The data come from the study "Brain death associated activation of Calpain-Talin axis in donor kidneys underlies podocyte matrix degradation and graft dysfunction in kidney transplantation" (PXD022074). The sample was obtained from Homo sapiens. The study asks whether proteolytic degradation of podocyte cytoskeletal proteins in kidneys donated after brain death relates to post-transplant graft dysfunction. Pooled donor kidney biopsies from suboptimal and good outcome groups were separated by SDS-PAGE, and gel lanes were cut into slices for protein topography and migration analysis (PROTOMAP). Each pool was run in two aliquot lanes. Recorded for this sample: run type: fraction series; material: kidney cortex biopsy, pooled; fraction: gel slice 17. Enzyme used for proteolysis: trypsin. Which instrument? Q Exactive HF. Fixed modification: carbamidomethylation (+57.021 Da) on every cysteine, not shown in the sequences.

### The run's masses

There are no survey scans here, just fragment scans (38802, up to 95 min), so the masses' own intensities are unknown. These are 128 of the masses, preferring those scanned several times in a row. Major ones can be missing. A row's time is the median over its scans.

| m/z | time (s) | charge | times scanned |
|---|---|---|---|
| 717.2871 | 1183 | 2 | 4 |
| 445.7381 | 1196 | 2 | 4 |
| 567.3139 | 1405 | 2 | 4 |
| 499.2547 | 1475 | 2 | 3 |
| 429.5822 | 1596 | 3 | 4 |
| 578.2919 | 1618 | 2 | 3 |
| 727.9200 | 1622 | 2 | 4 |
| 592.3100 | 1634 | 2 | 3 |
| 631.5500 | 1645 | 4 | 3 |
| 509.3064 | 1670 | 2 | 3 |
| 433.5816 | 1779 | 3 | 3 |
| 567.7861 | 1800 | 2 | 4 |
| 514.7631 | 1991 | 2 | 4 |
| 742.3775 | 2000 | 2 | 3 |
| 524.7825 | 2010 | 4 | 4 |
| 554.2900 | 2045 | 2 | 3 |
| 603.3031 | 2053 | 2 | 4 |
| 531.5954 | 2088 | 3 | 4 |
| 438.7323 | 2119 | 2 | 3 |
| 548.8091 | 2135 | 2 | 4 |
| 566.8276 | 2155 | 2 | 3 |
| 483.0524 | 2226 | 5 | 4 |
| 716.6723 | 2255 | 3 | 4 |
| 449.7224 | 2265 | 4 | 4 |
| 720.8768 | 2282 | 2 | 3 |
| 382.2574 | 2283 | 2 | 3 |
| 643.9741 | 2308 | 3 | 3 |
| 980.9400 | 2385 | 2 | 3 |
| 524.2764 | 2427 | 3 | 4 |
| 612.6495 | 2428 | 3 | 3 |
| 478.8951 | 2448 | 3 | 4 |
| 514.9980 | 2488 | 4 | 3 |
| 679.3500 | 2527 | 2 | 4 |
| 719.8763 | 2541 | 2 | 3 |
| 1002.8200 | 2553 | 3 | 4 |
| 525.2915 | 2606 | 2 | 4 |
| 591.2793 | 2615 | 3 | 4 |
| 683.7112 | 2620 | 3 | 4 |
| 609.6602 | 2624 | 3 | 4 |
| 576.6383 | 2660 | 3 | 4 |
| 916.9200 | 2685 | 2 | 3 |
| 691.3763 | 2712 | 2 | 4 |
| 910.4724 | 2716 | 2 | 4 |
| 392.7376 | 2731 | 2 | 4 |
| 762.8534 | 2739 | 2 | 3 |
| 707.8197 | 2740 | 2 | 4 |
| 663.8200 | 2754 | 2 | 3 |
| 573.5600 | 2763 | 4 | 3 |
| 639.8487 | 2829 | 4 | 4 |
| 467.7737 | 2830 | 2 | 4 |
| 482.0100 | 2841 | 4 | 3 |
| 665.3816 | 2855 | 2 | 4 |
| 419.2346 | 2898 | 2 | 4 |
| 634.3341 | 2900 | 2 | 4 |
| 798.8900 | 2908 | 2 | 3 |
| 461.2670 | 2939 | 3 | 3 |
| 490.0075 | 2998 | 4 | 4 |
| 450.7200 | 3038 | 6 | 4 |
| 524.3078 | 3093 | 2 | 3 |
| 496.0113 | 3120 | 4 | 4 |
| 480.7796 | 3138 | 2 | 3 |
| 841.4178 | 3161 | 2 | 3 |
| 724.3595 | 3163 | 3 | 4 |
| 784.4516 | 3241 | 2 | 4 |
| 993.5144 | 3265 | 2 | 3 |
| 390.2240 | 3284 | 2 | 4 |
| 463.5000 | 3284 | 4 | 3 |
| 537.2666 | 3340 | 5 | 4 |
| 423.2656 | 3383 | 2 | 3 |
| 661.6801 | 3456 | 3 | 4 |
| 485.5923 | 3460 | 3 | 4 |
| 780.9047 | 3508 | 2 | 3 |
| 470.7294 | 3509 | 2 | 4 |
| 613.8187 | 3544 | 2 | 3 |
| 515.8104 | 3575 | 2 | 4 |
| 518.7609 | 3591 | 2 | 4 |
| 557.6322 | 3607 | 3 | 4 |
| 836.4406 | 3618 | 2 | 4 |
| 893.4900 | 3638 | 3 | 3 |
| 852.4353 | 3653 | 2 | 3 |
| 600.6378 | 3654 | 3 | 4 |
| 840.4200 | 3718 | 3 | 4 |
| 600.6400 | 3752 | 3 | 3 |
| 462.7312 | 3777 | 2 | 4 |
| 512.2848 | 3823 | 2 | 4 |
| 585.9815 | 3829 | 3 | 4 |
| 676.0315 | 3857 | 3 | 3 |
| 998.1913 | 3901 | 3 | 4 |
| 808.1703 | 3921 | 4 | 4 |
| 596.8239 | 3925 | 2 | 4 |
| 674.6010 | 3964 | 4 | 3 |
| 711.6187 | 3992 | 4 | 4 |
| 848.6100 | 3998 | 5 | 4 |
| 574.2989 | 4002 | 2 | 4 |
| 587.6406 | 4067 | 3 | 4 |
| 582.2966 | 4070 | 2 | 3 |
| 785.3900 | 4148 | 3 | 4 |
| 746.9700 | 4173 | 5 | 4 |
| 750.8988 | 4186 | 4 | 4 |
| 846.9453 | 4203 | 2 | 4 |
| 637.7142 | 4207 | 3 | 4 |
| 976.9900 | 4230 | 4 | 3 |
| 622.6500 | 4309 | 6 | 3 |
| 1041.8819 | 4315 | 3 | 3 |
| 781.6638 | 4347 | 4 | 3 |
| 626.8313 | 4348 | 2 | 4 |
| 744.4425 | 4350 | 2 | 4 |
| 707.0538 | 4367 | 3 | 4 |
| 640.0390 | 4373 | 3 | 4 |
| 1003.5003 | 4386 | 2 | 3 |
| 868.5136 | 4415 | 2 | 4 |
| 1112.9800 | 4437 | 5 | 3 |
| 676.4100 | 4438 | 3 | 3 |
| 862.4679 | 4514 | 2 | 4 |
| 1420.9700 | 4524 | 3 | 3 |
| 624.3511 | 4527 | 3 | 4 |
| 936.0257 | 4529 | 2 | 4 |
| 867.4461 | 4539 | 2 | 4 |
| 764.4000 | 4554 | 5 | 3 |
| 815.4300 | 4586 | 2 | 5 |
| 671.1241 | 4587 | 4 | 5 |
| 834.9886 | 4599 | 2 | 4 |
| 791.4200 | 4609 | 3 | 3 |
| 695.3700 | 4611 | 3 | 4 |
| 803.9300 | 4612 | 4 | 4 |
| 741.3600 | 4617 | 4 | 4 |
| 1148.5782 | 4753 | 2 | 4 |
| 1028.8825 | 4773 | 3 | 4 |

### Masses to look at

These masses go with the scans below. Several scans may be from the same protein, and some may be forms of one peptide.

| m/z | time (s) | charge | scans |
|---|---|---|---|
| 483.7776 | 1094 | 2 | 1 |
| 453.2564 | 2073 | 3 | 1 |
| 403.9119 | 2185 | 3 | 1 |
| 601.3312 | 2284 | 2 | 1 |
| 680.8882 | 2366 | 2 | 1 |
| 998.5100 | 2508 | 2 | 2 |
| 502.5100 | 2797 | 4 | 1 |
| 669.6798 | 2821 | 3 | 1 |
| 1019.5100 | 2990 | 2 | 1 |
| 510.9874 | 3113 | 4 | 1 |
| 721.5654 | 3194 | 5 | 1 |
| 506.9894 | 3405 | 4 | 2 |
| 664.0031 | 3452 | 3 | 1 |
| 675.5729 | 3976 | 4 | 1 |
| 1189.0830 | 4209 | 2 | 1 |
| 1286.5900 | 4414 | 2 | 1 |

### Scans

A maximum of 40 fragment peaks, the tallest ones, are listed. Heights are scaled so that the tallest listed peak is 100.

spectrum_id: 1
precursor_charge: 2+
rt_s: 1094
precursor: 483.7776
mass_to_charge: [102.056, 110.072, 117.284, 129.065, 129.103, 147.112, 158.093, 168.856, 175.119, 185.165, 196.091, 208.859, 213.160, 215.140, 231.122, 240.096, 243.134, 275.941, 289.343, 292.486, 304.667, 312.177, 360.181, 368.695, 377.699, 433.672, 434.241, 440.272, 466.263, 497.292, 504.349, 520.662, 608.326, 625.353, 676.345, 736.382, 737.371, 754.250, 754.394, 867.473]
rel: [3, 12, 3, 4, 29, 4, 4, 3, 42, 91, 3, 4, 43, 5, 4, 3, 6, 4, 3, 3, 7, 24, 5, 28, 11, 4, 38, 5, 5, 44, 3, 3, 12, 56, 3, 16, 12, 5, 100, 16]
Best candidate: VLEQGKHR
Match probability: 99%
Annotation:
  175.12 y1
  312.18 y2
  440.27 y3
  497.29 y4
  625.35 y5
  754.39 y6
  377.70 y6++
  867.47 y7
  434.24 y7++
  213.16 b2
  158.09 y1-NH3
  608.33 y5-NH3
  304.67 y5-NH3++
  736.38 y6-H2O
  737.37 y6-NH3
  368.70 y6-H2O++
  185.17 a2
  215.14 internal-LE-CO
  243.13 internal-LE
  102.06 immonium E
  110.07 immonium H

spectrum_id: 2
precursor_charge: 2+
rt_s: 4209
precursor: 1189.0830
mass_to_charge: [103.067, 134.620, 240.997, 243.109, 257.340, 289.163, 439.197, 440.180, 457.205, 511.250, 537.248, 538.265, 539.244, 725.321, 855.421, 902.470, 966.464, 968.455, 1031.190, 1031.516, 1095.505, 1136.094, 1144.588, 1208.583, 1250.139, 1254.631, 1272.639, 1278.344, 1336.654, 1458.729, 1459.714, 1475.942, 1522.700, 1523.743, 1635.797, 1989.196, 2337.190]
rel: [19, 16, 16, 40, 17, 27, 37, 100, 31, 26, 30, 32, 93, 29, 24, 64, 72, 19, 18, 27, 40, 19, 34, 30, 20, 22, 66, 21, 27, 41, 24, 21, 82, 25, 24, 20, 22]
Best candidate: QNVDVWLWQLEGSSVVTM[Oxidation]GGR
Match probability: 99%
Annotation:
  289.16 y3
  537.25 y5
  966.46 y10
  1095.51 y11
  1208.58 y12
  1336.65 y13
  1635.80 y15
  243.11 b2
  457.21 b4
  855.42 b7
  902.47 y10-CH4SO
  1031.52 y11-CH4SO
  1144.59 y12-CH4SO
  1458.73 y14-CH4SO
  439.20 b4-H2O
  440.18 b4-NH3
  538.27 b5-H2O
  539.24 b5-NH3
  725.32 b6-NH3

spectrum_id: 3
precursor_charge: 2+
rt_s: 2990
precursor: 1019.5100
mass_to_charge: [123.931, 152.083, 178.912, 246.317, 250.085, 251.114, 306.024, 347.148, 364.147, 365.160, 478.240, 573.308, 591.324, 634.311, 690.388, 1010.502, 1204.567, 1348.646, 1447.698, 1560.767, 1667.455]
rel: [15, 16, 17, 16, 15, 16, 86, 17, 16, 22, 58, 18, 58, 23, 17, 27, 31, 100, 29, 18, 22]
Best candidate: [Acetyl]-HANLLVGSPSALSDQTTER
Match probability: 40%
Close rivals: none of these [60%]
Annotation:
  634.31 y5
  1204.57 y11
  1348.65 y13
  1447.70 y14
  1560.77 y15
  251.11 b2
  365.16 b3
  478.24 b4
  591.32 b5
  690.39 b6
  347.15 b3-H2O
  573.31 b5-H2O
  152.08 a1
  1010.50 precursor-H2O++

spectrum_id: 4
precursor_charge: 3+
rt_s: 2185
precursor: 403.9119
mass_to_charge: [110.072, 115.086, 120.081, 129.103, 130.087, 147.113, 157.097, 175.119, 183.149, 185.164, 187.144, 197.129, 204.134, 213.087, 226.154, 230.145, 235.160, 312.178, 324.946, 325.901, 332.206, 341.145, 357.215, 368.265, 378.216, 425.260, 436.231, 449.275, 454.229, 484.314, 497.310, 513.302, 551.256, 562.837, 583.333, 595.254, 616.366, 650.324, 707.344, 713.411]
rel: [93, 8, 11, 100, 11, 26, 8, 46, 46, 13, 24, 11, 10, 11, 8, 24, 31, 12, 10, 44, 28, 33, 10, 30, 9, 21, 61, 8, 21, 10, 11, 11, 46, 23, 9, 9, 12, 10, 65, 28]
Best candidate: TGKPIPDQLLK
Match probability: 90%
Annotation:
  147.11 y1
  187.14 y3++
  616.37 y5
  713.41 y6
  357.22 y6++
  497.31 b5
  129.10 y1-H2O
  130.09 y1-NH3
  484.31 y4-NH3

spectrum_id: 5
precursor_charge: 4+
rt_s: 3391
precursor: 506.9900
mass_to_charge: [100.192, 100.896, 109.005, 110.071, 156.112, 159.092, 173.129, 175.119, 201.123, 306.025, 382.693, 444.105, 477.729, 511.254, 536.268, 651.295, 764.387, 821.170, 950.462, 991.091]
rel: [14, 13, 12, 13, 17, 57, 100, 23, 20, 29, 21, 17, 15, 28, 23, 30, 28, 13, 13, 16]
Best candidate: SIMEPMSLDAWLDSHHR
Match probability: 90%
Annotation:
  175.12 y1
  536.27 y4
  651.30 y5
  764.39 y6
  382.69 y6++
  950.46 y7
  511.25 y8++
  201.12 b2
  173.13 a2
  110.07 immonium H
  159.09 immonium W

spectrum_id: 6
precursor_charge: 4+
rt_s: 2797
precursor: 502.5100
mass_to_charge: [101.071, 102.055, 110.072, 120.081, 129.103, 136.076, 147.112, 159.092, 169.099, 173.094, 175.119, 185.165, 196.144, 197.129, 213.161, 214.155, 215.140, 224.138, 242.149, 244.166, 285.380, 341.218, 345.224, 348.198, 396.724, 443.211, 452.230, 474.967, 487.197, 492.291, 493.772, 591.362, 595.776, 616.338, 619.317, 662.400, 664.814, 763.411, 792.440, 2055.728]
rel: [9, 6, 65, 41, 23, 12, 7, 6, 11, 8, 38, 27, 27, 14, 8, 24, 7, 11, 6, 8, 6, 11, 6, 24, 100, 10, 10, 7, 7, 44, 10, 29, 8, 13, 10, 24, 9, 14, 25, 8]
Best candidate: QLLEASQHWDHAVFVAR
Match probability: 90%
Annotation:
  175.12 y1
  345.22 y3
  492.29 y4
  591.36 y5
  662.40 y6
  619.32 y10++
  242.15 b2
  224.14 b2-H2O
  595.78 b10-H2O++
  664.81 b11-NH3++
  101.07 a1
  214.16 a2
  102.06 immonium E
  110.07 immonium H
  120.08 immonium F
  159.09 immonium W

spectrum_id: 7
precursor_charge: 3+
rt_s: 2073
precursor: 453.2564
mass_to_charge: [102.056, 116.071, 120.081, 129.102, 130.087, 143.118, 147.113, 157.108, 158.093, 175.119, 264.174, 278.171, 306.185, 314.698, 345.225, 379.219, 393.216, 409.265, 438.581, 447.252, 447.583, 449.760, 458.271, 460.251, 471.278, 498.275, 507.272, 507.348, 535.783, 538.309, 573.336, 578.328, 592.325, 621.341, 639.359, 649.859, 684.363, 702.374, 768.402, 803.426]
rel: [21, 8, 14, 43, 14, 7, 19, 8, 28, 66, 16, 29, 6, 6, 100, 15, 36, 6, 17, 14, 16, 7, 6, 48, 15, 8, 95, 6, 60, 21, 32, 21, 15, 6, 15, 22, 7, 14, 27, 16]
Best candidate: RRLETELDGLR
Match probability: 99%
Annotation:
  175.12 y1
  345.23 y3
  460.25 y4
  573.34 y5
  702.37 y6
  803.43 y7
  157.11 b2++
  278.17 b4++
  393.22 b6++
  449.76 b7++
  507.27 b8++
  535.78 b9++
  592.33 b10++
  158.09 y1-NH3
  684.36 y6-H2O
  409.27 b3-NH3
  538.31 b4-NH3
  639.36 b5-NH3
  768.40 b6-NH3
  447.25 precursor-H2O+++
  447.58 precursor-NH3+++
  102.06 immonium E

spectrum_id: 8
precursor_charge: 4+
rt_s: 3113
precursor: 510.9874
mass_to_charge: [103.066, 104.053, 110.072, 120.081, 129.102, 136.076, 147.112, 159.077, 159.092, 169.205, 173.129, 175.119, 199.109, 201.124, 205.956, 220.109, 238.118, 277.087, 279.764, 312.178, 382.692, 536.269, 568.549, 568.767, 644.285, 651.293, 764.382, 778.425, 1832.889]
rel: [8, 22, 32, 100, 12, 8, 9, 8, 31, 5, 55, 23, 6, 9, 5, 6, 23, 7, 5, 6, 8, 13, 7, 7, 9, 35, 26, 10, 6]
Best candidate: SIMEPM[Oxidation]SLDAWLDSHHR
Match probability: 45%
Close rivals: SIM[Oxidation]EPMSLDAWLDSHHR [45%]
Annotation, assuming the first:
  175.12 y1
  312.18 y2
  536.27 y4
  651.29 y5
  764.38 y6
  382.69 y6++
  568.77 y9++
  201.12 b2
  173.13 a2
  104.05 immonium M
  110.07 immonium H
  159.09 immonium W

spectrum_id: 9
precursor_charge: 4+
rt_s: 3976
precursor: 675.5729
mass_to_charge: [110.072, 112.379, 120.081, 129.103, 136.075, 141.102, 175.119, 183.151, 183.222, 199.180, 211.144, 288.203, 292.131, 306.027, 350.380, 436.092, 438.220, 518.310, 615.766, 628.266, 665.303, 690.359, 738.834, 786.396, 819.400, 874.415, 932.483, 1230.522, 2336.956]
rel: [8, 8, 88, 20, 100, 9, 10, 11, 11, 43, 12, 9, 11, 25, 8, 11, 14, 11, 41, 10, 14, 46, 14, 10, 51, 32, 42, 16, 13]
Best candidate: KDYHIEEGEEVFYQLEGDMVLR
Match probability: 90%
Annotation:
  175.12 y1
  288.20 y2
  518.31 y4
  690.36 y6
  819.40 y7
  932.48 y8
  1230.52 b10
  615.77 b10++
  665.30 b11++
  738.83 b12++
  292.13 internal-YQ
  110.07 immonium H
  120.08 immonium F
  136.08 immonium Y

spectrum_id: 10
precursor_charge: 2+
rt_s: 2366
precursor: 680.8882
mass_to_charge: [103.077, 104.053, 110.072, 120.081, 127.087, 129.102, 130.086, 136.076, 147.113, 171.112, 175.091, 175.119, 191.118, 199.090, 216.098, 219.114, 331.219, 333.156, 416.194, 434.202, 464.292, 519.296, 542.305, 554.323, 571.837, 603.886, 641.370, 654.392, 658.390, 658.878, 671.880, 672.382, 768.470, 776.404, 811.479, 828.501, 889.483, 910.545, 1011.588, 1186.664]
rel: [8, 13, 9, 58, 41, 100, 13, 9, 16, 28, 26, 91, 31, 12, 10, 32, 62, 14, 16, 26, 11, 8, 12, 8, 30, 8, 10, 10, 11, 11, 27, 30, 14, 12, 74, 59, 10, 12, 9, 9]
Best candidate: FANTVGLVVERR
Match probability: 99%
Annotation:
  175.12 y1
  331.22 y2
  658.39 y5
  828.50 y7
  464.29 y8++
  571.84 y10++
  219.11 b2
  333.16 b3
  434.20 b4
  1186.66 b11
  542.31 y4-NH3
  641.37 y5-NH3
  811.48 y7-NH3
  910.55 y8-NH3
  1011.59 y9-NH3
  416.19 b4-H2O
  191.12 a2
  671.88 precursor-H2O++
  672.38 precursor-NH3++
  171.11 internal-GL
  216.10 internal-NT
  120.08 immonium F

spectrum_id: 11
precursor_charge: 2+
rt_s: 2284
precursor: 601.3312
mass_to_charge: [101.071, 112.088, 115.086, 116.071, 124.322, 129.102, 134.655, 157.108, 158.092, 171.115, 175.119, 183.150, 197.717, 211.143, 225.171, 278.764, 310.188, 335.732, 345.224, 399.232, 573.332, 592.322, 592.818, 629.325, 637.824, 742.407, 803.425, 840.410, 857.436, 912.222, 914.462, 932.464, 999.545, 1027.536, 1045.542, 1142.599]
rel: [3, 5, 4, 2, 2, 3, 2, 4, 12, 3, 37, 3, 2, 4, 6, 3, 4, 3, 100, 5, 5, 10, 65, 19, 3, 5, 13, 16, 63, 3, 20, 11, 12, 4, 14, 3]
Against scan 7, the neutral mass is about 156.10 Da lighter. Shared peaks include scan 7's y1, y3, y5 and y7.
Best candidate: RLETELDGLR
Match probability: 99%
Annotation:
  175.12 y1
  345.22 y3
  573.33 y5
  803.43 y7
  932.46 y8
  1045.54 y9
  399.23 b3
  629.33 b5
  742.41 b6
  857.44 b7
  914.46 b8
  1027.54 b9
  157.11 y1-H2O
  158.09 y1-NH3
  840.41 b7-NH3
  999.55 a9
  592.32 precursor-H2O++
  592.82 precursor-NH3++
  112.09 immonium R-NH3

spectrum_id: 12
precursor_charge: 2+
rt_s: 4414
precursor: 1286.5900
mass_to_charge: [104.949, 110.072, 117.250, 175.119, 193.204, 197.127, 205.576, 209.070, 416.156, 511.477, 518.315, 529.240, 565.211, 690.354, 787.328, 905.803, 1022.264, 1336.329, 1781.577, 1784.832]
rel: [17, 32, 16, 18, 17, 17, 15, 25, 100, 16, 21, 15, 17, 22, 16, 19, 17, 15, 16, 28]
Best candidate: DYHIEEGEEVFYQLEGDMVLR picked at isotope +1
Match probability: 90%
Annotation:
  175.12 y1
  518.32 y4
  690.35 y6
  1784.83 y15
  416.16 b3
  529.24 b4
  787.33 b6
  110.07 immonium H

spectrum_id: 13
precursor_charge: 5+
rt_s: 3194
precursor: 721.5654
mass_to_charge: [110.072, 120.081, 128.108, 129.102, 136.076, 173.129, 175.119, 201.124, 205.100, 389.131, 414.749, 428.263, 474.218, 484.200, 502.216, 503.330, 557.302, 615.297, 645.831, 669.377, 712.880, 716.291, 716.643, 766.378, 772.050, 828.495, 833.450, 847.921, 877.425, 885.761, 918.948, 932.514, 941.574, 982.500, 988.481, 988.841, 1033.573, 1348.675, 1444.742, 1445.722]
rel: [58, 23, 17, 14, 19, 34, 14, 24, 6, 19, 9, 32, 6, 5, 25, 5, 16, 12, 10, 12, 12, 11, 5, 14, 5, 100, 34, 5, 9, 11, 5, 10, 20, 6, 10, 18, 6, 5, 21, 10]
Best candidate: VTMATHPDGFRLEGPLAAAHSPGPCTVLYEGPVR
Match probability: 90%
Annotation:
  175.12 y1
  428.26 y4
  557.30 y5
  833.45 y7
  932.51 y8
  1033.57 y9
  645.83 y11++
  1444.74 y13
  766.38 y14++
  988.48 y28+++
  201.12 b2
  772.05 b23+++
  173.13 a2
  110.07 immonium H
  120.08 immonium F
  136.08 immonium Y

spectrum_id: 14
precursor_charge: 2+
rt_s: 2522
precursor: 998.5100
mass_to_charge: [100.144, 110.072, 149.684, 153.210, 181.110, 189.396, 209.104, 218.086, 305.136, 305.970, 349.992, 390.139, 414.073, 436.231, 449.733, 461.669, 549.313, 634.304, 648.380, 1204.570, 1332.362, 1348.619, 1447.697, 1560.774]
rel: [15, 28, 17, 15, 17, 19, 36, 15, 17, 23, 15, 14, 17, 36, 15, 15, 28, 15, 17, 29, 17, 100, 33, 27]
Best candidate: HANLLVGSPSALSDQTTER
Match probability: 90%
Annotation:
  634.30 y5
  1204.57 y11
  1348.62 y13
  1447.70 y14
  1560.77 y15
  209.10 b2
  436.23 b4
  549.31 b5
  648.38 b6
  305.14 b3-H2O
  181.11 a2
  110.07 immonium H

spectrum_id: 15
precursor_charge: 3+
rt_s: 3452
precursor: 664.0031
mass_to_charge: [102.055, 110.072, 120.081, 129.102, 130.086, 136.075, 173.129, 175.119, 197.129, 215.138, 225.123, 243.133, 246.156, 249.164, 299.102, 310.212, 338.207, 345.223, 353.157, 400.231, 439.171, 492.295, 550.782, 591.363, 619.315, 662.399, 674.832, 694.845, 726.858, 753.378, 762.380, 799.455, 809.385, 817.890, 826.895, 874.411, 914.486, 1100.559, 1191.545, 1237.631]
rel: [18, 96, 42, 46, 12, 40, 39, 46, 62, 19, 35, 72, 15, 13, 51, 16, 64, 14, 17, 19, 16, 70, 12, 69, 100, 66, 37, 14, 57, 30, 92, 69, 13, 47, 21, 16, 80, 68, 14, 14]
Against scan 6, this peptide measures about 17.02 Da lighter. The peaks in common include that scan's y1, y3, y4, y5, y6 and y10++. Shifted by that mass: scan 6's b2 to 225.12.
Best candidate: [Gln->pyro-Glu]-QLLEASQHWDHAVFVAR
Match probability: 99%
Annotation:
  175.12 y1
  246.16 y2
  345.22 y3
  492.30 y4
  591.36 y5
  662.40 y6
  799.46 y7
  400.23 y7++
  914.49 y8
  1100.56 y9
  550.78 y9++
  1237.63 y10
  619.32 y10++
  726.86 y12++
  762.38 y13++
  826.90 y14++
  225.12 b2
  338.21 b3
  753.38 b7
  1191.55 b10
  674.83 y11-NH3++
  817.89 y14-H2O++
  197.13 a2
  310.21 a3
  215.14 internal-LE-CO
  243.13 internal-LE
  353.16 internal-SQH
  439.17 internal-HWD
  102.06 immonium E
  110.07 immonium H
  120.08 immonium F

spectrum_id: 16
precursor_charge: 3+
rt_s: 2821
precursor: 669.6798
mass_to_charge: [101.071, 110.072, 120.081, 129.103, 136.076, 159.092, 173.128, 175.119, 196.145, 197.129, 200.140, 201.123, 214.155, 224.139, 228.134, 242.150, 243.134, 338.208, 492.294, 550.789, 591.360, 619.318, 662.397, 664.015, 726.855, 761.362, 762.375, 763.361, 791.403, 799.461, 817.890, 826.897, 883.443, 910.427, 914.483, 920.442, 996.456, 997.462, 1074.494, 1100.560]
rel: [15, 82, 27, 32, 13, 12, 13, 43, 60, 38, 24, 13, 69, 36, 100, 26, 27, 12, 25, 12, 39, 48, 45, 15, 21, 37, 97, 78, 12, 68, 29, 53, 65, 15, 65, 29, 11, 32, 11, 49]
The same neutral mass as scan 6, in a different charge state and at about the same time. Shared peaks include scan 6's b2, y1, y4, y5, y6 and y10++.
Best candidate: QLLEASQHWDHAVFVAR
Match probability: 99%
Annotation:
  175.12 y1
  492.29 y4
  591.36 y5
  662.40 y6
  799.46 y7
  914.48 y8
  1100.56 y9
  550.79 y9++
  619.32 y10++
  726.86 y12++
  762.38 y13++
  826.90 y14++
  883.44 y15++
  242.15 b2
  817.89 y14-H2O++
  224.14 b2-H2O
  338.21 b3-NH3
  101.07 a1
  214.16 a2
  243.13 internal-LE
  110.07 immonium H
  120.08 immonium F
  159.09 immonium W

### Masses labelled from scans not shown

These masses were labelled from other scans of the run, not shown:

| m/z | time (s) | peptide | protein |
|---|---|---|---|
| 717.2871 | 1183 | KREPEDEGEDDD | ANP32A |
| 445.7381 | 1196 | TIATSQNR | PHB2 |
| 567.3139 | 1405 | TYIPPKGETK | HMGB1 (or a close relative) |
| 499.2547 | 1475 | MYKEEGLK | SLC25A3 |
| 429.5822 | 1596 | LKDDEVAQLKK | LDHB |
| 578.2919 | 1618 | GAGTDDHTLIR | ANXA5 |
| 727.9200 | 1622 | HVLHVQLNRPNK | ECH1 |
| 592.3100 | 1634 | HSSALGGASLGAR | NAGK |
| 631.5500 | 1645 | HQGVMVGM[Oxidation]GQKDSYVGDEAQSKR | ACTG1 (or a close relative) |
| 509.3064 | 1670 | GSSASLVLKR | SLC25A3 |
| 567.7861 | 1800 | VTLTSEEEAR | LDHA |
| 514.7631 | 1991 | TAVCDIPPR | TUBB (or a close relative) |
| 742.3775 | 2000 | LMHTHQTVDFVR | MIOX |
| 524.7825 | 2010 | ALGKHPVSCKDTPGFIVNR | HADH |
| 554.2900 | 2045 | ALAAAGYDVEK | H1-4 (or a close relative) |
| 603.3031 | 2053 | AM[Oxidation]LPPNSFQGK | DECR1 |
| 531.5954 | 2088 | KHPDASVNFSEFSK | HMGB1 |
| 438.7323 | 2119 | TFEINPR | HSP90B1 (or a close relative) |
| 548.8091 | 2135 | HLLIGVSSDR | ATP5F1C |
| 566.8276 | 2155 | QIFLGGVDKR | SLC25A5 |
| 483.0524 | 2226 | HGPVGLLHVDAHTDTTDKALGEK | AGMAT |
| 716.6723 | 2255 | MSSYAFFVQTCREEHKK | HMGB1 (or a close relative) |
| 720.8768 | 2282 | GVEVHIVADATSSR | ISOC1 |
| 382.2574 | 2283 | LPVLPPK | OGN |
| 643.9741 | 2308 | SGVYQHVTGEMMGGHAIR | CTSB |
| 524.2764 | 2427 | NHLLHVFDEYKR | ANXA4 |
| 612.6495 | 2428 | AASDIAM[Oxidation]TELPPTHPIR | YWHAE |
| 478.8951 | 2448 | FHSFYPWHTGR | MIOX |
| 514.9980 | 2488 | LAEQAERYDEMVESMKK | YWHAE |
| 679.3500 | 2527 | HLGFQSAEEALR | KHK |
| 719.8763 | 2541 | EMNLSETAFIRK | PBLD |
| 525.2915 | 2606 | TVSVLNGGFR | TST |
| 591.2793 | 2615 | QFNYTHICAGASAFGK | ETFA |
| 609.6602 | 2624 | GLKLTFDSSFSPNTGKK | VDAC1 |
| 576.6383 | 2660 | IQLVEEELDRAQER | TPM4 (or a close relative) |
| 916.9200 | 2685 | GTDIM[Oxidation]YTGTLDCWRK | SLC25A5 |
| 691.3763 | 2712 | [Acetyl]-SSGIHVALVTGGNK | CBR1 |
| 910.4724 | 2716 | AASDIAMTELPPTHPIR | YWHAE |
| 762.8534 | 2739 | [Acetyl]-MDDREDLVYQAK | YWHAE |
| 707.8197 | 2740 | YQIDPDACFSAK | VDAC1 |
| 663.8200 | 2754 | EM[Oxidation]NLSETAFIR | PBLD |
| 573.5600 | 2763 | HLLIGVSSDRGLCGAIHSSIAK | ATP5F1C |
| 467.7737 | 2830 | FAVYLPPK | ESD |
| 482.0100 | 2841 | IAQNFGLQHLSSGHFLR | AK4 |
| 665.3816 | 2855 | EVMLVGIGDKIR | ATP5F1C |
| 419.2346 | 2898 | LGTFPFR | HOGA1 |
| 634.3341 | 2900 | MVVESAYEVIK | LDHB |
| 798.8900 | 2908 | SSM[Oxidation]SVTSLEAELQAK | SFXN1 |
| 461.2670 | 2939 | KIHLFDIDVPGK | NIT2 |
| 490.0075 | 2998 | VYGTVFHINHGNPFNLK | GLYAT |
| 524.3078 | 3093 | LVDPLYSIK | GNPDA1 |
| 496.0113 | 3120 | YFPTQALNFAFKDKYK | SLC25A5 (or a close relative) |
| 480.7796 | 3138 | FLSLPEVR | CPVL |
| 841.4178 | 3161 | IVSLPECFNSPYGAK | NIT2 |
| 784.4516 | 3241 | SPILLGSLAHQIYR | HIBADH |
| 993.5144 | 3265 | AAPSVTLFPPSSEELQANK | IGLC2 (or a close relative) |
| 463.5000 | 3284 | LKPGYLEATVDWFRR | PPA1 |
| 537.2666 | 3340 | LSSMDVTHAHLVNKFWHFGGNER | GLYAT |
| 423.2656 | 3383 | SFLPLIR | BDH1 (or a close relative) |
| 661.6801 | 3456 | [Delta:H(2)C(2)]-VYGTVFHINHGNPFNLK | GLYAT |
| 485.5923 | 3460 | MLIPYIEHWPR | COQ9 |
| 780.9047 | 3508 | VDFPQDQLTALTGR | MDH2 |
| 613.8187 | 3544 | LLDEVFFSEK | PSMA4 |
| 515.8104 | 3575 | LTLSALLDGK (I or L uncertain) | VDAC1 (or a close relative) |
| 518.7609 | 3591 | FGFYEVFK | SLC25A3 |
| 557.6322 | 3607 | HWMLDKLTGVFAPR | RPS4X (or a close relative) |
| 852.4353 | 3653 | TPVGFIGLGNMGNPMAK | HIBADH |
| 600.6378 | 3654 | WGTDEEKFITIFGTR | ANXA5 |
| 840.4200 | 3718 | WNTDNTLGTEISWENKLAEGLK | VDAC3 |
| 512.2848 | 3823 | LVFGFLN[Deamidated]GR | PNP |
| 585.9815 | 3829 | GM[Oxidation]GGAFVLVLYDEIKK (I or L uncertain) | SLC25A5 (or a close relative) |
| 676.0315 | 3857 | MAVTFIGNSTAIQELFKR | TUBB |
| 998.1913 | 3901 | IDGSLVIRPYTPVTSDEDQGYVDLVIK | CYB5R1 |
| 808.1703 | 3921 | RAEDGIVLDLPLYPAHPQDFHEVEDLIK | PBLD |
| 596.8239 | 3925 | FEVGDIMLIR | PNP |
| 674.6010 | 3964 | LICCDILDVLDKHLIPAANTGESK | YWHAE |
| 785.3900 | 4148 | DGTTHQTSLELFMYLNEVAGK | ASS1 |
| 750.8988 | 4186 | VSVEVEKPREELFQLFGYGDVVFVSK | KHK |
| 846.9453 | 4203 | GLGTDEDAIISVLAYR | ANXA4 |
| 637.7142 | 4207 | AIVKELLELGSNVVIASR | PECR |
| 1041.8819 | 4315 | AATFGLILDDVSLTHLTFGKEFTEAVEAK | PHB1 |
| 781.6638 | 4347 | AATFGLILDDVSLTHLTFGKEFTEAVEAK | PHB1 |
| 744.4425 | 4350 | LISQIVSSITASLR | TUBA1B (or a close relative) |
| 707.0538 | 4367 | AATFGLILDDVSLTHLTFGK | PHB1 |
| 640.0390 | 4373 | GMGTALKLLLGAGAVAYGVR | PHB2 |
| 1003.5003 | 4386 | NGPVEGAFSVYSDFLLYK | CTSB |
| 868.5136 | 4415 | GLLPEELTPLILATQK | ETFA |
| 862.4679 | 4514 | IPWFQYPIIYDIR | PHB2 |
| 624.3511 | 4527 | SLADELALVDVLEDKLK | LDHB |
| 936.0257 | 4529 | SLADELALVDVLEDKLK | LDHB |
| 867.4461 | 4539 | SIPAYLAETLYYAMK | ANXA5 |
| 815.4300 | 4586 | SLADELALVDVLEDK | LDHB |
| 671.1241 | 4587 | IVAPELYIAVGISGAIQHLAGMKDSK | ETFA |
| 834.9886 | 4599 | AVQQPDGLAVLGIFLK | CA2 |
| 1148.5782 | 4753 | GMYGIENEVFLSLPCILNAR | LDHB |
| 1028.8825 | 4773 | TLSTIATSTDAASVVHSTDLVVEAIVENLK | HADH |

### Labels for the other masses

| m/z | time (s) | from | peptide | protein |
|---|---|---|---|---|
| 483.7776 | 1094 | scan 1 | VLEQGKHR | HAAO |
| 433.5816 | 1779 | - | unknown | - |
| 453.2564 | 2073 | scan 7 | RRLETELDGLR | HAAO |
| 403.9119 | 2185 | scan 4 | TGKPIPDQLLK | HAAO |
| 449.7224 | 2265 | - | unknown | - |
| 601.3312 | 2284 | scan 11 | RLETELDGLR | HAAO |
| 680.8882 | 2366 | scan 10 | FANTVGLVVERR | HAAO |
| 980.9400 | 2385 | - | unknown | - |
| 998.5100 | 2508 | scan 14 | HANLLVGSPSALSDQTTER | ASPDH |
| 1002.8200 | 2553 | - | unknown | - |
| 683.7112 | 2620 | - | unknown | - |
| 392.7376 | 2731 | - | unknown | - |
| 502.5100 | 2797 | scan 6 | QLLEASQHWDHAVFVAR | ASPDH |
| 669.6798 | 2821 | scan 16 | QLLEASQHWDHAVFVAR | ASPDH |
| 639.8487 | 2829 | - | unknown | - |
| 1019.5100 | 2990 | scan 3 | [Acetyl]-HANLLVGSPSALSDQTTER (only a guess) | ASPDH, if the peptide is right |
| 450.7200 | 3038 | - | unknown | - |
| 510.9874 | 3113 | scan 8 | SIMEPM[Oxidation]SLDAWLDSHHR (site uncertain) | HAAO |
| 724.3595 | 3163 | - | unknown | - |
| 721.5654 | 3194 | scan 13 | VTMATHPDGFRLEGPLAAAHSPGPCTVLYEGPVR | ASPDH |
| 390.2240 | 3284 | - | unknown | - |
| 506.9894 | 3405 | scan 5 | SIMEPMSLDAWLDSHHR | HAAO |
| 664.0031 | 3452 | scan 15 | [Gln->pyro-Glu]-QLLEASQHWDHAVFVAR | ASPDH |
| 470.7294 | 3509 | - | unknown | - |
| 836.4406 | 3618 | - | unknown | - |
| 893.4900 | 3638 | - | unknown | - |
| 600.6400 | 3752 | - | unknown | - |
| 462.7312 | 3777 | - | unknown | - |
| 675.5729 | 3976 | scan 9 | KDYHIEEGEEVFYQLEGDMVLR | HAAO |
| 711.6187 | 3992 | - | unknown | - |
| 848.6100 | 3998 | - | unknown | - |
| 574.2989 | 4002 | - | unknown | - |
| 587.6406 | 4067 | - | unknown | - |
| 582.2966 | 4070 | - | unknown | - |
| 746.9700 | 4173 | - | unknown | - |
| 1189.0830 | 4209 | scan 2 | QNVDVWLWQLEGSSVVTM[Oxidation]GGR | HAAO |
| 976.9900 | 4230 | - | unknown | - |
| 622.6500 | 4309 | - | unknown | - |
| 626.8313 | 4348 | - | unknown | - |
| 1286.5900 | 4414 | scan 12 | DYHIEEGEEVFYQLEGDMVLR picked at isotope +1 | HAAO |
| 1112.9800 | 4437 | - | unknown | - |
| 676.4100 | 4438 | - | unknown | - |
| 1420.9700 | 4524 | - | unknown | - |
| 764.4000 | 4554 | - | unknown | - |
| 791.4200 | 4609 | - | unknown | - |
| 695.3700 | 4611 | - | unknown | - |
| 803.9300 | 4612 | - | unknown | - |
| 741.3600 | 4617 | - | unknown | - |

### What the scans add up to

- Scans 1, 2, 4, 5, 7, 8, 9, 10, 11 and 12: 9 peptides of 3-hydroxyanthranilate 3,4-dioxygenase (HAAO, P46952). These scans cover residues 44-73, 96-117, 156-166, 176-192 and 224-244 of its 286 residues.
- Scans 6, 13, 14, 15 and 16: 3 peptides of Aspartate dehydrogenase domain-containing protein (ASPDH, A6ND91). These scans cover residues 90-125 and 148-181 of its 283 residues. Scan 3 may belong here too.